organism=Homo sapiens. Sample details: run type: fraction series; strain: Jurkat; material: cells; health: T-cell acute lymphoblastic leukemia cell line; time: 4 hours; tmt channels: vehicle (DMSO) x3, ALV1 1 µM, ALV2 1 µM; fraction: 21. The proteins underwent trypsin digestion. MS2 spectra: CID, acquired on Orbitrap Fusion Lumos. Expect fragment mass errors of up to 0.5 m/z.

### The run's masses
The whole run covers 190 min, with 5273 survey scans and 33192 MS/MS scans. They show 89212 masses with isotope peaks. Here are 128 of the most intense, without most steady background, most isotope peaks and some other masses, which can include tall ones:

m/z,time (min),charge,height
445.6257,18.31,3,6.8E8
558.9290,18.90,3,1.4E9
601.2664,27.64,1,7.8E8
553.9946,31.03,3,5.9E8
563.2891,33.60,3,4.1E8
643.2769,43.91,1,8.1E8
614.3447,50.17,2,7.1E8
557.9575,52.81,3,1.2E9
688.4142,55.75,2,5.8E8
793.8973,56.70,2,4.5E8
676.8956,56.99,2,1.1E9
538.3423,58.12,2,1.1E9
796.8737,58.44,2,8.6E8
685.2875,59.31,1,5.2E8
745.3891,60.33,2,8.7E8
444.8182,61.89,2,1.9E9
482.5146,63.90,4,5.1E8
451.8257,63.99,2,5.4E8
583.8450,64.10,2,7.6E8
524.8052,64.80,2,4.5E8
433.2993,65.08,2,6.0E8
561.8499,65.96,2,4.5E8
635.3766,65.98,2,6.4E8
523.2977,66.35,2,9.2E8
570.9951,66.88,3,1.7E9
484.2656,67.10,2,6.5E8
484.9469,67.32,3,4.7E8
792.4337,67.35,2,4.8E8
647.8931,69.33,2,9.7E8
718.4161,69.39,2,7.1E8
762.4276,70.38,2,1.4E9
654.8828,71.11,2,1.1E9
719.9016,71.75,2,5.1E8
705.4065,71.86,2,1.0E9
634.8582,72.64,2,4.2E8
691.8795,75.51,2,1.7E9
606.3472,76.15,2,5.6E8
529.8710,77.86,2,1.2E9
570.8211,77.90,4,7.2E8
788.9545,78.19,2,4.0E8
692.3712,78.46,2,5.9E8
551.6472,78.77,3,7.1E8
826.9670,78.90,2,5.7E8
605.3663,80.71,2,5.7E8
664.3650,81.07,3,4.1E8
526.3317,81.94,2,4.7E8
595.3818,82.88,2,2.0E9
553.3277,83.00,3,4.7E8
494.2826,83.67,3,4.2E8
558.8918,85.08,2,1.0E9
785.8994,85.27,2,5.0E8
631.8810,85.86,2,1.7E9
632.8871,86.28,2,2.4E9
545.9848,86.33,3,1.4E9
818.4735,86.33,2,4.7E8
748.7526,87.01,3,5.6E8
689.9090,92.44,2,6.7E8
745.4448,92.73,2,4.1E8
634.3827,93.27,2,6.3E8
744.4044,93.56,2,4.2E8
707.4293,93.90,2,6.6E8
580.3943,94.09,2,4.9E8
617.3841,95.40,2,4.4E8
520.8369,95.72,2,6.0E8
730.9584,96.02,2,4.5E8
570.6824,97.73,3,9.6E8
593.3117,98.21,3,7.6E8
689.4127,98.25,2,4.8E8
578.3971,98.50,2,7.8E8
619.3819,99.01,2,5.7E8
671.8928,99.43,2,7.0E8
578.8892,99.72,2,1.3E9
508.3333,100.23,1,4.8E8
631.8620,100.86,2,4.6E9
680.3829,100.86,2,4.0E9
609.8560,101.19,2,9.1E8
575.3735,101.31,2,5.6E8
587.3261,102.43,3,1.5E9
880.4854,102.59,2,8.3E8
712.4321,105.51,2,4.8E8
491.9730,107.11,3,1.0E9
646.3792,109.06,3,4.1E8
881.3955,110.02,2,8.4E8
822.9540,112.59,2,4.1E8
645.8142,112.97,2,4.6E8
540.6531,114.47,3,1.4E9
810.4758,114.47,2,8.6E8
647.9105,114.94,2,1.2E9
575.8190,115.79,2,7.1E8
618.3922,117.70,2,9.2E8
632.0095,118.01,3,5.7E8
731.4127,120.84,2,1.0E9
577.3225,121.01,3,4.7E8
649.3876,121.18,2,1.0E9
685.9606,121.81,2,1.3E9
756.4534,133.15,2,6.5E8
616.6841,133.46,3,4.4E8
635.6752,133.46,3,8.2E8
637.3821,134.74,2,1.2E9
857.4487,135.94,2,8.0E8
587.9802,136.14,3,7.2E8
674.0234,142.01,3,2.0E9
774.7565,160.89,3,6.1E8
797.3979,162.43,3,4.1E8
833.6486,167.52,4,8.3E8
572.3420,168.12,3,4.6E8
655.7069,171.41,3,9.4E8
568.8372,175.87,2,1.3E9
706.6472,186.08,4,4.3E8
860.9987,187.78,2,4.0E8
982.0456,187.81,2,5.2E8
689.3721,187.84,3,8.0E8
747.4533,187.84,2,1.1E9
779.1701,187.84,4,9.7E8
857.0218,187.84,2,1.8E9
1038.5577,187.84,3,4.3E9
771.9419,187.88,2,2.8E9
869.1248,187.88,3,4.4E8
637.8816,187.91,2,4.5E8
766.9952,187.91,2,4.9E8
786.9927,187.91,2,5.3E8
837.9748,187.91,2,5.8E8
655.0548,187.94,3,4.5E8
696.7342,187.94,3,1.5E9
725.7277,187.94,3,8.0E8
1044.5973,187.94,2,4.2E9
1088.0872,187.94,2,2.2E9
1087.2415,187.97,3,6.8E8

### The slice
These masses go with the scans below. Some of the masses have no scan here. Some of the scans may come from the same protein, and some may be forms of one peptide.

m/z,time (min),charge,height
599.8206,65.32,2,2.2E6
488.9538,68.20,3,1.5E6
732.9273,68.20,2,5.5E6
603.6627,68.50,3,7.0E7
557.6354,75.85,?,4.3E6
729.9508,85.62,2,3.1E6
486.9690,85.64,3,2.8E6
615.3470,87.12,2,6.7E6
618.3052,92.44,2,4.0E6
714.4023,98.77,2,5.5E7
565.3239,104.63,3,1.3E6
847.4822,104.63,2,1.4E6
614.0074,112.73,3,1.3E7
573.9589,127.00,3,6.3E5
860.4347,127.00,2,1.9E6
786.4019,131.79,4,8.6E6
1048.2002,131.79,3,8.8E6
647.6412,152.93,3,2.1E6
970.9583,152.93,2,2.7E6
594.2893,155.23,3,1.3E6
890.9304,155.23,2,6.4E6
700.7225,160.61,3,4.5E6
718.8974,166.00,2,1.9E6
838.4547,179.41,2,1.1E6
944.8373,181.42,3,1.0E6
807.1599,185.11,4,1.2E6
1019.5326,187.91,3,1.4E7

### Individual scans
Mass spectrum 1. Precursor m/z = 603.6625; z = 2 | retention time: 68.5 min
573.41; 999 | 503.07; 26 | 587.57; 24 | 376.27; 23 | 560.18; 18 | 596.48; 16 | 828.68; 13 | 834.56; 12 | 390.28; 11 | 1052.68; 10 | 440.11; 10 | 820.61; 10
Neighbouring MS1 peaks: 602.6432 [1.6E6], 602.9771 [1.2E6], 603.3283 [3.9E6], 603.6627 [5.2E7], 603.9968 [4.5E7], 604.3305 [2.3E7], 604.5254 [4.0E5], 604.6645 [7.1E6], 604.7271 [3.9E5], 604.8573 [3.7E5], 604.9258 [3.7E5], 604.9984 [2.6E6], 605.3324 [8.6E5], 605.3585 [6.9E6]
Proposed sequence: not identified

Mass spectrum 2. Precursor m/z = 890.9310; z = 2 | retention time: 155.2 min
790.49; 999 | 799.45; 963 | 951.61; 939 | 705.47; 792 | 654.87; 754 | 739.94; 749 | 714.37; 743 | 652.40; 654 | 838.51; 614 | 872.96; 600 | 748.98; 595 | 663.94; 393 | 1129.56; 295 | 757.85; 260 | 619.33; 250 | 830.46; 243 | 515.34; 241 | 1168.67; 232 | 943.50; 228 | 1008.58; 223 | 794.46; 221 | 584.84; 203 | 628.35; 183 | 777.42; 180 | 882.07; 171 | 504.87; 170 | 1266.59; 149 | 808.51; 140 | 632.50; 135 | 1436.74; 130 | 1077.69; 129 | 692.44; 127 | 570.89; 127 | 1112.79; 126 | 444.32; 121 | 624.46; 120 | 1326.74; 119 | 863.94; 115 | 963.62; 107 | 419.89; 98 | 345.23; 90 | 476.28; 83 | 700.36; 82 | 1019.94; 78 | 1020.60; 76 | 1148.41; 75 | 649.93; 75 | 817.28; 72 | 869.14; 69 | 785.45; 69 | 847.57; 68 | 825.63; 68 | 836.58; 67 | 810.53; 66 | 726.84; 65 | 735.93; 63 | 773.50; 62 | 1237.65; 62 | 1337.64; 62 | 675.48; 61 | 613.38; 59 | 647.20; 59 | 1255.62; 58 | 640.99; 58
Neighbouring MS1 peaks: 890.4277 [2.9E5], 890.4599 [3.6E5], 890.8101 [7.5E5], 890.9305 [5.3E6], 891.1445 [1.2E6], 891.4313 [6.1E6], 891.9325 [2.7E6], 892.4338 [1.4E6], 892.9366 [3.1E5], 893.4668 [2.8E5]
Proposed sequence: (tmt)-DVAHWLGC(cam)SATSTF (99%)
Protein: U5 small nuclear ribonucleoprotein 200 kDa helicase (SNRNP200, O75643)
Annotated peaks: 951.61 b6, 714.37 b11 2+, 652.40 b4, 838.51 b5, 663.94 b10 2+, 1129.56 y10, 830.46 y8, 515.34 b3, 1168.67 b8, 943.50 y9, 1008.58 b7, 584.84 b8 2+, 628.35 b9 2+, 882.07 precursor-H2O 2+, 504.87 b7 2+, 1266.59 y11, 808.51 b13 2+, 1436.74 y13, 444.32 b2, 624.46 a4, 1326.74 b10, 345.23 b1, 810.53 a5, 773.50 y7, 1237.65 b9-H2O, 1337.64 y12, 613.38 y6, 1255.62 b9

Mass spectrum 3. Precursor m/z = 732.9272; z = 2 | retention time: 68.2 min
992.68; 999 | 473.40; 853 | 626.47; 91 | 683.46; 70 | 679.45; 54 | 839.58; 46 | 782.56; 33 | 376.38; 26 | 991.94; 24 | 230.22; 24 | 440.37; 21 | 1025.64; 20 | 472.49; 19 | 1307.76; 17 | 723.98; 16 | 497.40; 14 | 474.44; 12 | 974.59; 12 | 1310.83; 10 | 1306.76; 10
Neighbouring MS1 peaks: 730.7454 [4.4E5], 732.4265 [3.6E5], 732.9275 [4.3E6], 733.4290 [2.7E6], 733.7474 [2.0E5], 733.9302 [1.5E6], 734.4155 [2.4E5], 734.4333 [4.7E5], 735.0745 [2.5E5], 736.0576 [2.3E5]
Proposed sequence: (tmt)-PLGEGPPDPK(tmt) (99%)
Protein: Brefeldin A-inhibited guanine nucleotide-exchange protein 2 (ARFGEF2, Q9Y6D5)
Annotated peaks: 992.68 b8, 473.40 y2, 626.47 b4, 683.46 b5, 839.58 y6, 782.56 y5, 376.38 y1, 440.37 b2, 1025.64 y8, 497.40 b3, 474.44 y2 isotope, 974.59 b8-H2O

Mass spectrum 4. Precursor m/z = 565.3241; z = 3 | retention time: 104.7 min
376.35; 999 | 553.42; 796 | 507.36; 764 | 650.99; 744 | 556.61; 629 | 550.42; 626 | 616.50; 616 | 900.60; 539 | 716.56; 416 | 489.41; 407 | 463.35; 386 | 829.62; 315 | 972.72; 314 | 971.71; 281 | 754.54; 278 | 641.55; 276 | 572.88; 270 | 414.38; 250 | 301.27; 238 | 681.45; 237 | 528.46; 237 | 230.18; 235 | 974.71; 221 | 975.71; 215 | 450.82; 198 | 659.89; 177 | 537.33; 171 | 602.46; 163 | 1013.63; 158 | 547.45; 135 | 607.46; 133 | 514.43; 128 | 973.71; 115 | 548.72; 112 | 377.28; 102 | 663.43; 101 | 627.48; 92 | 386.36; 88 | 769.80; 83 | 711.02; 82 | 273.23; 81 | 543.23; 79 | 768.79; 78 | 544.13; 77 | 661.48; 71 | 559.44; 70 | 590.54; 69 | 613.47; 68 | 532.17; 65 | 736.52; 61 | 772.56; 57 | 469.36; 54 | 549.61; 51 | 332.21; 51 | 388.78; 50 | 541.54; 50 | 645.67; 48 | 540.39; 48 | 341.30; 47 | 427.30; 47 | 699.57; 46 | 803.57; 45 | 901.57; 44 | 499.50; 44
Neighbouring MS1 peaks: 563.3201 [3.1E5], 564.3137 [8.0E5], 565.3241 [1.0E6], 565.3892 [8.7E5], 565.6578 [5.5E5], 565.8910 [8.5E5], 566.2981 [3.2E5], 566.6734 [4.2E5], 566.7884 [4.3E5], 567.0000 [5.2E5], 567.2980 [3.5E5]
Proposed sequence: (tmt)-NLVASGELMSSK(tmt) (99%)
Protein: U5 small nuclear ribonucleoprotein 200 kDa helicase (SNRNP200, O75643)
Annotated peaks: 376.35 y1, 507.36 b8 2+, 650.99 b11-H2O 2+, 550.42 y3, 616.50 b10 2+, 900.60 b7, 463.35 y2, 754.54 b6-NH3, 572.88 b9 2+, 681.45 y4, 528.46 a3, 450.82 b7 2+, 659.89 b11 2+, 1013.63 b8, 607.46 b10-H2O 2+, 377.28 y1 isotope, 663.43 y4-H2O, 627.48 b4, 386.36 b6 2+, 559.44 precursor-H2O 3+, 341.30 y4 2+, 901.57 b7 isotope

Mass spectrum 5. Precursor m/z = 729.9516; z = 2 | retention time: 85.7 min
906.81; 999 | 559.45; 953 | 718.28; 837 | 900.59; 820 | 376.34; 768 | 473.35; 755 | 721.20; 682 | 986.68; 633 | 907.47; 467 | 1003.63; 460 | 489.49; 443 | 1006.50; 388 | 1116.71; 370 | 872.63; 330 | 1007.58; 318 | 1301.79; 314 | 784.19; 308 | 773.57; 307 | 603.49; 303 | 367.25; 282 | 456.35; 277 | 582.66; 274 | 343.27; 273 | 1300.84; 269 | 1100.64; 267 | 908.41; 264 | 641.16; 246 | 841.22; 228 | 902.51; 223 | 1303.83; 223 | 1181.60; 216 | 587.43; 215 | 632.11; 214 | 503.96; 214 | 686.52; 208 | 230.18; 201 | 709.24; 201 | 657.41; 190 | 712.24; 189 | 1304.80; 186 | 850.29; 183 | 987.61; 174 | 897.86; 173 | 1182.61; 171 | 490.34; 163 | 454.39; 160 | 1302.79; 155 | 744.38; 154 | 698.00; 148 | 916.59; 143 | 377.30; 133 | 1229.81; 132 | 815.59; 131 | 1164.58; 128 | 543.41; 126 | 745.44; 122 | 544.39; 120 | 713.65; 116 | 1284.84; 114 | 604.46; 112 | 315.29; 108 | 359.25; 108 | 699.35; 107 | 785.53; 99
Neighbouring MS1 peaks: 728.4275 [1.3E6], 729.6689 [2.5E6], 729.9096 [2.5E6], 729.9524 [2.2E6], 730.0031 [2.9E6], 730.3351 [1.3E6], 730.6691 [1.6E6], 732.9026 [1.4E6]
Proposed sequence: (tmt)-LISTEVNPK(tmt) (99%)
Protein: Protein cramped-like (CRAMP1, Q96RY5)
Annotated peaks: 376.34 y1, 473.35 y2, 721.20 precursor-H2O 2+, 986.68 b7, 1003.63 y7, 1116.71 y8, 872.63 b6, 773.57 b5, 456.35 b2, 343.27 b1, 587.43 y3, 686.52 y4, 987.61 b7 isotope, 916.59 y6, 377.30 y1 isotope, 815.59 y5, 543.41 b3, 315.29 a1

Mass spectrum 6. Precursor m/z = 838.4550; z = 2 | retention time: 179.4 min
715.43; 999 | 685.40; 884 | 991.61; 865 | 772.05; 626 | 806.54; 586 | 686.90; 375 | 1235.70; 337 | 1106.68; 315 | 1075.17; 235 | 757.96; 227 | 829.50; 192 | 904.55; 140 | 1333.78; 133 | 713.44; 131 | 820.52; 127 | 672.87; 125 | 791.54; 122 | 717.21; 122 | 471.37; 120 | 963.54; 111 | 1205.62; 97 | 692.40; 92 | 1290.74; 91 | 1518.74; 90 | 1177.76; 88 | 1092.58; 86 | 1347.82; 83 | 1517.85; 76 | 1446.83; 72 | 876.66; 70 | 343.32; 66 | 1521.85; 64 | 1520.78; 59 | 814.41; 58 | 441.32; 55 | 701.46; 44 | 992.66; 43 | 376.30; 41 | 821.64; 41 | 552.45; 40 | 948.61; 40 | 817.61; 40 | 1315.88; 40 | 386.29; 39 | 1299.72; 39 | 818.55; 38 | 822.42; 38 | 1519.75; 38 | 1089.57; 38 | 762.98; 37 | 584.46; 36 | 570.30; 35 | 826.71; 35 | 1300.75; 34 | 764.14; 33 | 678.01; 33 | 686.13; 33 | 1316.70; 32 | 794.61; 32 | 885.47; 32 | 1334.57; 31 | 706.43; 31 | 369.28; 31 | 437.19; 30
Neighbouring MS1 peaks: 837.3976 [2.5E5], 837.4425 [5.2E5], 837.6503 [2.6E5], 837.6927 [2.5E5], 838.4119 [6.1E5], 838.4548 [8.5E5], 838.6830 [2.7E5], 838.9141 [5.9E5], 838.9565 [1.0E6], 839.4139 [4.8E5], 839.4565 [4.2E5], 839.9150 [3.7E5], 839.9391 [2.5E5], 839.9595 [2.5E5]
Proposed sequence: (tmt)-LQLEYDWLGPGR (99%)
Protein: Protein cramped-like (CRAMP1, Q96RY5)
Annotated peaks: 685.40 y6, 991.61 b6, 829.50 precursor-H2O 2+, 1333.78 y11, 713.44 b4, 471.37 b2, 963.54 y8, 1205.62 y10, 1290.74 b8, 1177.76 b7, 1092.58 y9, 1347.82 b9, 876.66 b5, 343.32 b1, 992.66 b6 isotope, 386.29 y4, 584.46 b3, 369.28 y4-NH3

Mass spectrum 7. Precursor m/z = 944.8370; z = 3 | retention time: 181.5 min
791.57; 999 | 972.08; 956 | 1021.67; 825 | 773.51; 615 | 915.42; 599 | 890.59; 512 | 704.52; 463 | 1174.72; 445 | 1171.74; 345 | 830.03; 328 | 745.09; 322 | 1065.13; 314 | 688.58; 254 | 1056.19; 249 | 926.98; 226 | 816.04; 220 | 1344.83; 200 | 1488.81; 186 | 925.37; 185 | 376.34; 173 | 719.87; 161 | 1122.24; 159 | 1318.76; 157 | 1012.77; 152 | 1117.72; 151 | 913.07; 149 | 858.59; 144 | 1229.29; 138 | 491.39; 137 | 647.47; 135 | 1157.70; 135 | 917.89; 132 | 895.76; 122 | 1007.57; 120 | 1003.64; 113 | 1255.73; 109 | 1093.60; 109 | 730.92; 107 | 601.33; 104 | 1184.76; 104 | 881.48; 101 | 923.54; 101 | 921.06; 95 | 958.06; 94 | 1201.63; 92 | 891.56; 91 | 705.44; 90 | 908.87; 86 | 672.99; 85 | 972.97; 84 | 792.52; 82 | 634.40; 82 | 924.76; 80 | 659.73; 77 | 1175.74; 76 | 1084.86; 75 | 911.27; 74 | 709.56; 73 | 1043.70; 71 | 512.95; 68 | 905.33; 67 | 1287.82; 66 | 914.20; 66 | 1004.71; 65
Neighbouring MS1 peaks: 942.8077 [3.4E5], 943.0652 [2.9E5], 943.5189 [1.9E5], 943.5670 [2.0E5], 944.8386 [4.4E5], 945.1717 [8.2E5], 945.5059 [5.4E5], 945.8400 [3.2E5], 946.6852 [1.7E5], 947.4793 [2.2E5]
Proposed sequence: (tmt)-GHTLAGEEFM(ox)GLGLGNLVSGGVDK(tmt) (99%)
Protein: Brefeldin A-inhibited guanine nucleotide-exchange protein 2 (ARFGEF2, Q9Y6D5)
Annotated peaks: 791.57 y6, 972.08 b17 2+, 1021.67 b18 2+, 773.51 b13 2+, 915.42 b16 2+, 890.59 y7, 704.52 y5, 1174.72 y10, 1171.74 b22 2+ or b9, 830.03 b14 2+, 745.09 b12 2+, 1065.13 b19 2+, 688.58 b11 2+, 1056.19 b19-H2O 2+, 1344.83 y12, 1488.81 b12, 376.34 y1, 1122.24 b21 2+, 1318.76 b10, 1012.77 b18-H2O 2+, 1117.72 y9, 858.59 b15 2+, 1229.29 b23 2+, 491.39 y2, 647.47 y4, 1157.70 y10-NH3, 1003.64 y8, 1093.60 b20 2+, 891.56 y7 isotope, 705.44 y5 isotope, 672.99 y12 2+, 792.52 y6 isotope, 1175.74 y10 isotope, 1084.86 b20-H2O 2+, 709.56 b5, 512.95 b8 2+, 905.33 y16 2+, 1287.82 y11, 1004.71 y8 isotope

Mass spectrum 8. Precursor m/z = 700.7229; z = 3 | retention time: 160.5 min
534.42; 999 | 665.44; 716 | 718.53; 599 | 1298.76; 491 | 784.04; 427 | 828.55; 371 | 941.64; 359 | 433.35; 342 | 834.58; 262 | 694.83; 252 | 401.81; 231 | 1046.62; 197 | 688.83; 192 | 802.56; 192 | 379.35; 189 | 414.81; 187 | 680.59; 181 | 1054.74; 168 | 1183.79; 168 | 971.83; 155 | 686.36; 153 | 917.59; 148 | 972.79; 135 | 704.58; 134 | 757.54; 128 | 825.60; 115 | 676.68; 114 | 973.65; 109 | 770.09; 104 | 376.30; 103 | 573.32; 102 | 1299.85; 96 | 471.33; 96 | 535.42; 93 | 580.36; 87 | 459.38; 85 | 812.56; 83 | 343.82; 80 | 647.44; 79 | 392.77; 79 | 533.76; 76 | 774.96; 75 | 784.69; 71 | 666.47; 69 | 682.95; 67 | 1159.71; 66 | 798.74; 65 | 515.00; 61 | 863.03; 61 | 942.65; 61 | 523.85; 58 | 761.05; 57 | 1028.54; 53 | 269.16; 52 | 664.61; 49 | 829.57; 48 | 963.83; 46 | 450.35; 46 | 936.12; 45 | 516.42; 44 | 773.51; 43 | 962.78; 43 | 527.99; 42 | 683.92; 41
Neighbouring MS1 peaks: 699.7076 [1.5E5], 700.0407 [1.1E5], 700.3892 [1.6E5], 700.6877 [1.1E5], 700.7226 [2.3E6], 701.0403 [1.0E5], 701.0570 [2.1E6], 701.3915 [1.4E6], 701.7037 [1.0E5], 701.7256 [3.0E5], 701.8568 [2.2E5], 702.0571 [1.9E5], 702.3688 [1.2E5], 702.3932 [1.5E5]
Proposed sequence: (tmt)-SQQIAALIEDHMTGK(tmt) (99%)
Protein: Ankyrin repeat and SAM domain-containing protein 1A (ANKS1A, Q92625)
Annotated peaks: 534.42 y3, 665.44 y4, 718.53 b11 2+, 1298.76 b10, 784.04 b12 2+, 828.55 b6 or y13 2+, 941.64 b7, 433.35 y2, 834.58 b13 2+, 694.83 precursor-H2O 3+, 401.81 y5 2+, 1046.62 y7, 802.56 y5, 379.35 b5 2+, 414.81 b6 2+, 1054.74 b8, 1183.79 b9, 686.36 b4, 917.59 y6, 757.54 b5, 825.60 b13-H2O 2+, 376.30 y1, 573.32 b3, 1299.85 b10 isotope, 471.33 b7 2+, 535.42 y3 isotope, 580.36 y8 2+, 459.38 y6 2+, 343.82 b4 2+ or y7-H2O 3+, 647.44 y4-H2O, 774.96 b12-H2O 2+, 666.47 y4 isotope, 1159.71 y8, 515.00 y7-H2O 2+, 863.03 b14 2+, 942.65 b7 isotope, 523.85 y7 2+, 1028.54 y7-H2O, 516.42 y3-H2O, 527.99 b8 2+

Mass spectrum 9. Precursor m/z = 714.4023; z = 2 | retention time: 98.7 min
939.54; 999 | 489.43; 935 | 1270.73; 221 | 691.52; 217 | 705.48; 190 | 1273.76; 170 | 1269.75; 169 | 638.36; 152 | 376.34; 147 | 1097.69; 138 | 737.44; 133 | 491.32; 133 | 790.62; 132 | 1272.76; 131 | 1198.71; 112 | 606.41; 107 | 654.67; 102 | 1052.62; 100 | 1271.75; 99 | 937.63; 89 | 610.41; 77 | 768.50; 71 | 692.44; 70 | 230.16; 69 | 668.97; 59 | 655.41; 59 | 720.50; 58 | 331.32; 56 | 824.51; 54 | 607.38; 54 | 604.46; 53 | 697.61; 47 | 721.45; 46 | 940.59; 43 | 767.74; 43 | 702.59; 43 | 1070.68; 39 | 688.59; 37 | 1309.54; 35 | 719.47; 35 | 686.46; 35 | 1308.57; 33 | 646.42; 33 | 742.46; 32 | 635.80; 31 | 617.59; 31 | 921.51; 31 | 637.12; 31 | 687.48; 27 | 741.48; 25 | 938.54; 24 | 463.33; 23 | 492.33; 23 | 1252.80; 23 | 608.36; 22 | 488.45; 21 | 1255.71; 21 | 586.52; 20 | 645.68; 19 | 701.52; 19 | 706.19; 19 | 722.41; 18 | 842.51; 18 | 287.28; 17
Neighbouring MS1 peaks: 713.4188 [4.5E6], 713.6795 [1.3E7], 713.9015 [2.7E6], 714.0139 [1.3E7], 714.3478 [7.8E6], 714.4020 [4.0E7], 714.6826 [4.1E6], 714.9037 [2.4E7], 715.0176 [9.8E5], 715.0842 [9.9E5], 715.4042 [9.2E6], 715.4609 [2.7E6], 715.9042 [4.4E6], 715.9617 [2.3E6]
Proposed sequence: (tmt)-TC(cam)FVSDLK(tmt) (99%)
Protein: Actin-related protein 10 (ACTR10, Q9NZ32)
Annotated peaks: 939.54 b6, 489.43 y2, 691.52 y4, 705.48 precursor-H2O 2+, 638.36 b3, 376.34 y1, 1097.69 y7, 737.44 b4, 491.32 b2, 790.62 y5, 1052.62 b7, 937.63 y6, 610.41 a3, 692.44 y4 isotope, 331.32 b1, 824.51 b5, 604.46 y3, 940.59 b6 isotope, 719.47 b4-H2O, 921.51 b6-H2O, 938.54 y6 isotope, 463.33 a2, 492.33 b2 isotope, 586.52 y3-H2O

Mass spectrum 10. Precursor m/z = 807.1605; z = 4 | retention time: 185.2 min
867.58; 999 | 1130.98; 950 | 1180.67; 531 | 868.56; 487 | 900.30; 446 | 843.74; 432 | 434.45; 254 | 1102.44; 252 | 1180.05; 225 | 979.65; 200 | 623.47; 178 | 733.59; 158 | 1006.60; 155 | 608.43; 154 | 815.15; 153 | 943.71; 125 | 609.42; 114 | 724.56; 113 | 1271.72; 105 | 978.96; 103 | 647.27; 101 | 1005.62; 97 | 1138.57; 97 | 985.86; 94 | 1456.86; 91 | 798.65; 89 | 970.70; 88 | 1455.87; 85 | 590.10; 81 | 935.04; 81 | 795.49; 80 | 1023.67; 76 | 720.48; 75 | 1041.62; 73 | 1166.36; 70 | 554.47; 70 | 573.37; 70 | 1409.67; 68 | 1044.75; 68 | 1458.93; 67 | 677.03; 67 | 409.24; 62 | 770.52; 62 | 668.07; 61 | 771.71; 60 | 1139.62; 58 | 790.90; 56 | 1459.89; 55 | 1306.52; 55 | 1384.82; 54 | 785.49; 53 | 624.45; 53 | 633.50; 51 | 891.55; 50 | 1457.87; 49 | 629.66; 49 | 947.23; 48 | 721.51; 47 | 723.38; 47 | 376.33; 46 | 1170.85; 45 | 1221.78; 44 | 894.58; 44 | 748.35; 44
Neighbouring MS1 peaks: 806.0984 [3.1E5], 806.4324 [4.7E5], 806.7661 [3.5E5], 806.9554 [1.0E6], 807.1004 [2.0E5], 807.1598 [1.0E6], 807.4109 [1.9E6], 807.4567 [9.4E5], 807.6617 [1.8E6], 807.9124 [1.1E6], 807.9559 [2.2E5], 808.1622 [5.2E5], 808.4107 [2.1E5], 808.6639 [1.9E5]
Proposed sequence: (tmt)-RNDSIYEASSLYGISAMDGVPFTLHPR (99%)
Protein: Multivesicular body subunit 12A (MVB12A, Q96EY5)
Annotated peaks: 867.58 y7, 1130.98 b19 2+, 868.56 y7 isotope, 900.30 b14 2+, 843.74 b13 2+, 434.45 y7 2+, 1102.44 b18 2+, 1180.05 b20 2+, 623.47 y5, 733.59 b11 2+, 1006.60 y9-NH3, 815.15 b12 2+, 943.71 b15 2+, 978.96 b16 2+, 1005.62 y9-H2O, 1138.57 y10, 985.86 b25 3+, 798.65 b5-NH3 or y22-H2O 3+, 590.10 b8 2+, 1023.67 y9, 554.47 b7 2+, 1044.75 b17 2+, 677.03 b10 2+, 409.24 y3, 770.52 y6, 1139.62 y10 isotope, 1306.52 y24 2+, 624.45 y5 isotope, 633.50 b9 2+

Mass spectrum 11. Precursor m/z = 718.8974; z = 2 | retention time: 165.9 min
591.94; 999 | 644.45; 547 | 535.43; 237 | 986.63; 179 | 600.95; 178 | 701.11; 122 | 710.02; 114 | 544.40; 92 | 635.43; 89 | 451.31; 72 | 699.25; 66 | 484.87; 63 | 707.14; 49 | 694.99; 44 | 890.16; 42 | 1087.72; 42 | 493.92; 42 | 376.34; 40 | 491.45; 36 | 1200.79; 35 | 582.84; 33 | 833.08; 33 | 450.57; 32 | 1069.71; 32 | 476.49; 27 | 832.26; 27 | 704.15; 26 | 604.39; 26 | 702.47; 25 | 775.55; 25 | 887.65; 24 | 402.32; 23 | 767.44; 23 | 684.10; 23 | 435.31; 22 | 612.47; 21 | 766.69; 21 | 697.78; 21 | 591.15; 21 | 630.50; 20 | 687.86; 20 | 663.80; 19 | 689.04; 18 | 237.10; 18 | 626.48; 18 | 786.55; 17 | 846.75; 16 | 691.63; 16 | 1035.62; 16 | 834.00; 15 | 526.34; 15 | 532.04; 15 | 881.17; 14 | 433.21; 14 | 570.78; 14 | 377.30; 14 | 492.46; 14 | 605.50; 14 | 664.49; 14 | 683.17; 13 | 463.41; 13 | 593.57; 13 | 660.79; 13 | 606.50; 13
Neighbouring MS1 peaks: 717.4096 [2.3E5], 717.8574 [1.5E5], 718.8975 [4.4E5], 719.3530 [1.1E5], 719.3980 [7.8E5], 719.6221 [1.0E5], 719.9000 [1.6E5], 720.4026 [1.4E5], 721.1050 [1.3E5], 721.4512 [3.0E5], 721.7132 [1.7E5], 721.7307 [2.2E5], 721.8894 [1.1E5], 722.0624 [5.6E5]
Proposed sequence: (tmt)-ATPLSSTVTLSM (90%)
Protein: Proliferating cell nuclear antigen (PCNA, P12004)
Annotated peaks: 986.63 b8, 710.02 precursor-H2O 2+, 451.31 y4, 1087.72 b9, 1200.79 b10, 1069.71 b9-H2O, 887.65 b7, 402.32 b2, 612.47 b4, 786.55 b6

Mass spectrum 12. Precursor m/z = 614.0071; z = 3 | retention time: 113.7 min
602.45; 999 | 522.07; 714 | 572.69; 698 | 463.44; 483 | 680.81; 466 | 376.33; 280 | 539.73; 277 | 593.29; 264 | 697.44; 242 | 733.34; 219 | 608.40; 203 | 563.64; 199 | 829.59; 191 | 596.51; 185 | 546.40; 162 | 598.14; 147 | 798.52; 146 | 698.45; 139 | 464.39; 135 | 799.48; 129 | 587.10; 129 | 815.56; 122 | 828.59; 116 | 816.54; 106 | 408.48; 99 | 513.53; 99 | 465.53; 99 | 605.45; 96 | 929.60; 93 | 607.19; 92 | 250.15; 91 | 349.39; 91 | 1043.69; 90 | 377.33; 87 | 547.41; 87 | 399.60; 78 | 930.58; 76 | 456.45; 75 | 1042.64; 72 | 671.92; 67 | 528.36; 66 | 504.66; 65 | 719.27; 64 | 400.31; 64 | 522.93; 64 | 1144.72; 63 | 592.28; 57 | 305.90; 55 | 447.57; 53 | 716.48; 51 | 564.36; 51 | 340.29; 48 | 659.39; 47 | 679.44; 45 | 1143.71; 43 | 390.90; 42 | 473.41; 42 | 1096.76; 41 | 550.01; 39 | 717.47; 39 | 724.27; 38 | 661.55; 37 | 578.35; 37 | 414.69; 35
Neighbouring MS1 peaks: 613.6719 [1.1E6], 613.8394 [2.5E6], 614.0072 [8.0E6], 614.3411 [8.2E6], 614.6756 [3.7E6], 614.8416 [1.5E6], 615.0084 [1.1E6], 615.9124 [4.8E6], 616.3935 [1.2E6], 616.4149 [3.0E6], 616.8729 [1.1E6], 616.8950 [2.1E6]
Proposed sequence: (tmt)-NLAMGVNLTSM(ox)SK(tmt) (99%)
Protein: Proliferating cell nuclear antigen (PCNA, P12004)
Annotated peaks: 522.07 b8 2+, 572.69 b9 2+, 463.44 y2, 680.81 b11-H2O 2+, 376.33 y1, 697.44 y4, 733.34 b12 2+, 608.40 precursor-H2O 3+, 798.52 y5, 464.39 y2 isotope, 815.56 b6, 408.48 b6 2+, 513.53 y7 2+, 929.60 b7, 349.39 y4 2+, 377.33 y1 isotope, 1042.64 b8, 528.36 b3, 305.90 y3 2+, 716.48 b5, 659.39 b4, 679.44 y4-H2O, 1143.71 b9

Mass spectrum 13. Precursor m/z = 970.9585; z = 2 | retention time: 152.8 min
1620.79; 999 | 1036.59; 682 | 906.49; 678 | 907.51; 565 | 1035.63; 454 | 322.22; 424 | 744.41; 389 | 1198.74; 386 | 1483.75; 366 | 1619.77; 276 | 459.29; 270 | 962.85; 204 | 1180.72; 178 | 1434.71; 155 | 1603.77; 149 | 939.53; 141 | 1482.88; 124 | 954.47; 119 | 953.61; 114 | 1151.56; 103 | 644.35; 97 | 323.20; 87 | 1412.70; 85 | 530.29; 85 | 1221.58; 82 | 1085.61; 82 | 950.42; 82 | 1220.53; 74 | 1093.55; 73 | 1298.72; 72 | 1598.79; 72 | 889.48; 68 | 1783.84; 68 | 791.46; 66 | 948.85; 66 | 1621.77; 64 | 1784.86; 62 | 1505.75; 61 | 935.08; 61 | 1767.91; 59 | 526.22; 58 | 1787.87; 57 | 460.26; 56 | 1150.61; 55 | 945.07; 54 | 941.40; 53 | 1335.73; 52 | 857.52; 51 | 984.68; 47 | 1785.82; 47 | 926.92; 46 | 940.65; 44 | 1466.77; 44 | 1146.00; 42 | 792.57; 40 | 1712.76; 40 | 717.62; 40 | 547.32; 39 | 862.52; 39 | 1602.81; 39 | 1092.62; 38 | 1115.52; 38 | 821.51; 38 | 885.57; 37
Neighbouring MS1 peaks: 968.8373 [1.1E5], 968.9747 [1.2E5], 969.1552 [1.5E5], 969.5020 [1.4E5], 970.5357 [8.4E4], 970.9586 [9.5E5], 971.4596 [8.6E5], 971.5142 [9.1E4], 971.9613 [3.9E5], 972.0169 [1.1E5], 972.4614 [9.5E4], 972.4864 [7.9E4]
Proposed sequence: (tmt)-NDANFDWQNVADFR (99%)
Protein: Myb/SANT-like DNA-binding domain-containing protein 4 (MSANTD4, Q8NCY6)
Annotated peaks: 906.49 b6, 1035.63 y8, 322.22 y2, 1619.77 b12, 459.29 b2, 962.85 precursor-NH3 2+, 1482.88 y12, 644.35 b4, 530.29 b3, 1220.53 b8, 889.48 b6-NH3, 791.46 b5, 460.26 b2 isotope, 1150.61 y9, 792.57 b5 isotope, 1602.81 b12-NH3, 1092.62 b7

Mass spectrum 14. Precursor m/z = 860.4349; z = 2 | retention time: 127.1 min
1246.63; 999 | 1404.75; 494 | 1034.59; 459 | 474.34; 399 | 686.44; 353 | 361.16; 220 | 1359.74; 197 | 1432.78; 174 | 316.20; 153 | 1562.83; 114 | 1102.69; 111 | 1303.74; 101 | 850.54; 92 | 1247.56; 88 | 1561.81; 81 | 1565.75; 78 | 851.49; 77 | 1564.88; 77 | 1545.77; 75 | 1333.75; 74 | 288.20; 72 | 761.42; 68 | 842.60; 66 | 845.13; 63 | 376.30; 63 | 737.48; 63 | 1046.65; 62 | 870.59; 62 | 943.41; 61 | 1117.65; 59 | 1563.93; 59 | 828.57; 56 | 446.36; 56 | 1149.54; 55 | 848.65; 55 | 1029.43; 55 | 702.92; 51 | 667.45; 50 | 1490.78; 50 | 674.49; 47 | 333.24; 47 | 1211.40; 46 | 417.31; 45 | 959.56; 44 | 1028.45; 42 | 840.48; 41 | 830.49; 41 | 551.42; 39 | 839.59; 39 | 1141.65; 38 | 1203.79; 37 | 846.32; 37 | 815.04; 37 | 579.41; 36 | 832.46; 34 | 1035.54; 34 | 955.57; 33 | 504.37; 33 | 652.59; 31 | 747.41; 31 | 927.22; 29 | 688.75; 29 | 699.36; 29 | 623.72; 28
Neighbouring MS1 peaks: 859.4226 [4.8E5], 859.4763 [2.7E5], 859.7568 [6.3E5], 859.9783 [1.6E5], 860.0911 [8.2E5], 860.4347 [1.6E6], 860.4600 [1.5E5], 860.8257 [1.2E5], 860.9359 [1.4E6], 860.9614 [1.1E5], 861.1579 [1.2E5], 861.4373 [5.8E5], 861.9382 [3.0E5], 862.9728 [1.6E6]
Proposed sequence: (tmt)-MLPDC(cam)LSAEGELR (99%)
Protein: Mitochondrial coenzyme A diphosphatase NUDT8 (NUDT8, Q8WV74)
Annotated peaks: 1246.63 y11, 1404.75 a11, 1034.59 y9, 474.34 y4 or b2, 686.44 b4, 361.16 b1, 1359.74 y12, 1432.78 b11, 1303.74 b10, 1247.56 y11 isotope, 1545.77 b12, 288.20 y2, 761.42 y7, 1046.65 b7, 1117.65 b8, 828.57 b5-H2O, 446.36 a2, 1149.54 y10, 674.49 y6, 333.24 a1, 417.31 y3, 959.56 b6, 1035.54 y9 isotope

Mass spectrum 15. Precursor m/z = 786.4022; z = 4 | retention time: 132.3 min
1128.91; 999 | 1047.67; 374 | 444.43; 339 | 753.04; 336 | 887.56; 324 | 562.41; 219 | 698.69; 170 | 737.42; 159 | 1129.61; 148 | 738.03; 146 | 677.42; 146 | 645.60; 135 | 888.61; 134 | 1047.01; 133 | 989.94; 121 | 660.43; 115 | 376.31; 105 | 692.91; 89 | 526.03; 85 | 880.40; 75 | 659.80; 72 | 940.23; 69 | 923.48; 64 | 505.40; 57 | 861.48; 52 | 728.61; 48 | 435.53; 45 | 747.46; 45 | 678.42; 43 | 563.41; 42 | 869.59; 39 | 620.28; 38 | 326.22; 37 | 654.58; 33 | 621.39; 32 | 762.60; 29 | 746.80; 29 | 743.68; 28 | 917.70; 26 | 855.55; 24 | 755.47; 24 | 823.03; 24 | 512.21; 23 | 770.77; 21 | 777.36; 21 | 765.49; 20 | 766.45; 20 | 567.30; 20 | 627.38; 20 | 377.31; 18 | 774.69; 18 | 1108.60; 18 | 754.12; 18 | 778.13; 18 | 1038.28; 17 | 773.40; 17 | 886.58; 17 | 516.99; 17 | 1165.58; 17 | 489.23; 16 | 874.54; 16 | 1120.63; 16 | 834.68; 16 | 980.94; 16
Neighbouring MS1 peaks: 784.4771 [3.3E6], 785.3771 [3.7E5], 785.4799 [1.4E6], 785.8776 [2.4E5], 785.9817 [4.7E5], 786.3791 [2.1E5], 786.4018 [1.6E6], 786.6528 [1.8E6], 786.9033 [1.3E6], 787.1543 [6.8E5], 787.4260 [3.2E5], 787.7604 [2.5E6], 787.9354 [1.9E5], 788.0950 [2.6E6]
Proposed sequence: (tmt)-FNIDGNNERPSPPPNVDYPLDGEK(tmt) (99%)
Protein: Actin-related protein 10 (ACTR10, Q9NZ32)
Annotated peaks: 1128.91 b18 2+, 444.43 y6 2+, 887.56 y6, 562.41 y3, 737.42 b11 2+, 677.42 y4, 645.60 b9 2+, 888.61 y6 isotope, 1047.01 b17 2+, 989.94 b16 2+, 660.43 y4-NH3, 376.31 y1, 526.03 y7 2+, 940.23 b15 2+, 505.40 y2, 678.42 y4 isotope, 563.41 y3 isotope, 869.59 y6-H2O

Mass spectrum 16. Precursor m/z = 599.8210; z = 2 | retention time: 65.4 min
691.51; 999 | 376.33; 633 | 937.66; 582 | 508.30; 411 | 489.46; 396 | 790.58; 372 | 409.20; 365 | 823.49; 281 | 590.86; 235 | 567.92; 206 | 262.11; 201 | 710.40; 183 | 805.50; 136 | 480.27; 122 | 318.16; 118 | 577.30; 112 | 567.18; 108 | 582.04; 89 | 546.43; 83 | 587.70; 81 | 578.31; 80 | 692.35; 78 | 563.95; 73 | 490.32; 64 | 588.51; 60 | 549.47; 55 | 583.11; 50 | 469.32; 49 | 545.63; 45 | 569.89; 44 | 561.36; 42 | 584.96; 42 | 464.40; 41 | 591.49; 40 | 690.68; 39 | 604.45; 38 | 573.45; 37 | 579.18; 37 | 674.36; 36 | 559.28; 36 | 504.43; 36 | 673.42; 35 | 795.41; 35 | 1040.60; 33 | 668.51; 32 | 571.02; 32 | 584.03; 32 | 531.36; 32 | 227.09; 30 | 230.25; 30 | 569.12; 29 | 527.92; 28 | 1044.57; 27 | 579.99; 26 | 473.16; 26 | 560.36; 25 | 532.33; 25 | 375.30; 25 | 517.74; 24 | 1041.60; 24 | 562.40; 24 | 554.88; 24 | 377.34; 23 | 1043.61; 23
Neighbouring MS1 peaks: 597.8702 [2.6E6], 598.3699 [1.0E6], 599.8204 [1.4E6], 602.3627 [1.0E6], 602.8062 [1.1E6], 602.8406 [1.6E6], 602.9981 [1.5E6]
Compared with scan 9, this peptide measures about 229.16 Da lighter. The peaks in common include scan 9's y1, y2, y3, y4, y5 and y6. Moved by the same mass: that scan's b2 to 262.11, b3 to 409.20, b4 to 508.30, b6 to 710.40, b7 to 823.49.
Proposed sequence: TC(cam)FVSDLK(tmt) (99%)
Protein: Actin-related protein 10 (ACTR10, Q9NZ32)
Annotated peaks: 691.51 y4, 376.33 y1, 937.66 y6, 508.30 b4, 489.46 y2, 790.58 y5, 409.20 b3, 823.49 b7, 590.86 precursor-H2O 2+, 262.11 b2, 710.40 b6, 805.50 b7-H2O, 480.27 a4, 577.30 b5-H2O, 549.47 y7 2+, 469.32 y6 2+, 604.45 y3, 673.42 y4-H2O, 795.41 a7, 377.34 y1 isotope

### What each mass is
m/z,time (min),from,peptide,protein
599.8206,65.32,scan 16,TC(cam)FVSDLK(tmt),ACTR10
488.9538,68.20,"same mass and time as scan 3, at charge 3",(tmt)-PLGEGPPDPK(tmt),ARFGEF2
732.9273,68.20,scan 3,(tmt)-PLGEGPPDPK(tmt),ARFGEF2
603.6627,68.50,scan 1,unknown,-
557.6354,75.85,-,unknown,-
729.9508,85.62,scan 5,(tmt)-LISTEVNPK(tmt),CRAMP1
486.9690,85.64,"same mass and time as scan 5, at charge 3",(tmt)-LISTEVNPK(tmt),CRAMP1
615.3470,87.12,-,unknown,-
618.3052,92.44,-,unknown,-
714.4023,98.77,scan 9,(tmt)-TC(cam)FVSDLK(tmt),ACTR10
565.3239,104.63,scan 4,(tmt)-NLVASGELMSSK(tmt),SNRNP200
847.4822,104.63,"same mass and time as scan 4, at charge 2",(tmt)-NLVASGELMSSK(tmt),SNRNP200
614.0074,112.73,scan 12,(tmt)-NLAMGVNLTSM(ox)SK(tmt),PCNA
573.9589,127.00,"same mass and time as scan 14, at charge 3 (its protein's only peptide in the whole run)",(tmt)-MLPDC(cam)LSAEGELR,NUDT8 (rests on one peptide)
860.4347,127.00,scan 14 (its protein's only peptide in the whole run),(tmt)-MLPDC(cam)LSAEGELR,NUDT8 (rests on one peptide)
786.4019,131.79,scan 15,(tmt)-FNIDGNNERPSPPPNVDYPLDGEK(tmt),ACTR10
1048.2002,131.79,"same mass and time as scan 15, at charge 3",(tmt)-FNIDGNNERPSPPPNVDYPLDGEK(tmt),ACTR10
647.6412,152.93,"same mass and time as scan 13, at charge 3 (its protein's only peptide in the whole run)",(tmt)-NDANFDWQNVADFR,MSANTD4 (rests on one peptide)
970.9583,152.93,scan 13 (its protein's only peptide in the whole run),(tmt)-NDANFDWQNVADFR,MSANTD4 (rests on one peptide)
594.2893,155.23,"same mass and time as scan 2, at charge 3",(tmt)-DVAHWLGC(cam)SATSTF,SNRNP200
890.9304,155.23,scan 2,(tmt)-DVAHWLGC(cam)SATSTF,SNRNP200
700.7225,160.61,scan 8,(tmt)-SQQIAALIEDHMTGK(tmt),ANKS1A
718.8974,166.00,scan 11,(tmt)-ATPLSSTVTLSM,PCNA
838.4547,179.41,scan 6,(tmt)-LQLEYDWLGPGR,CRAMP1
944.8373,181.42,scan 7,(tmt)-GHTLAGEEFM(ox)GLGLGNLVSGGVDK(tmt),ARFGEF2
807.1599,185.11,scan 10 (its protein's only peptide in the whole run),(tmt)-RNDSIYEASSLYGISAMDGVPFTLHPR,MVB12A (rests on one peptide)
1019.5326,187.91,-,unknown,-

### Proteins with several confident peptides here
- Scans 2 and 4: 2 peptides of U5 small nuclear ribonucleoprotein 200 kDa helicase (SNRNP200, O75643). These scans cover residues 243-254 and 1499-1512 of its 2136 residues.
- Scans 3 and 7: 2 peptides of Brefeldin A-inhibited guanine nucleotide-exchange protein 2 (ARFGEF2, Q9Y6D5). These scans cover residues 388-397 and 1027-1050 of its 1785 residues.
- Scans 5 and 6: 2 peptides of Protein cramped-like (CRAMP1, Q96RY5). These scans cover residues 701-712 and 736-744 of its 1269 residues.
- Scans 9, 15 and 16: 2 peptides of Actin-related protein 10 (ACTR10, Q9NZ32). These scans cover residues 214-221 and 231-254 of its 417 residues.
- Scans 11 and 12: 2 peptides of Proliferating cell nuclear antigen (PCNA, P12004). These scans cover residues 65-77 and 218-229 of its 261 residues.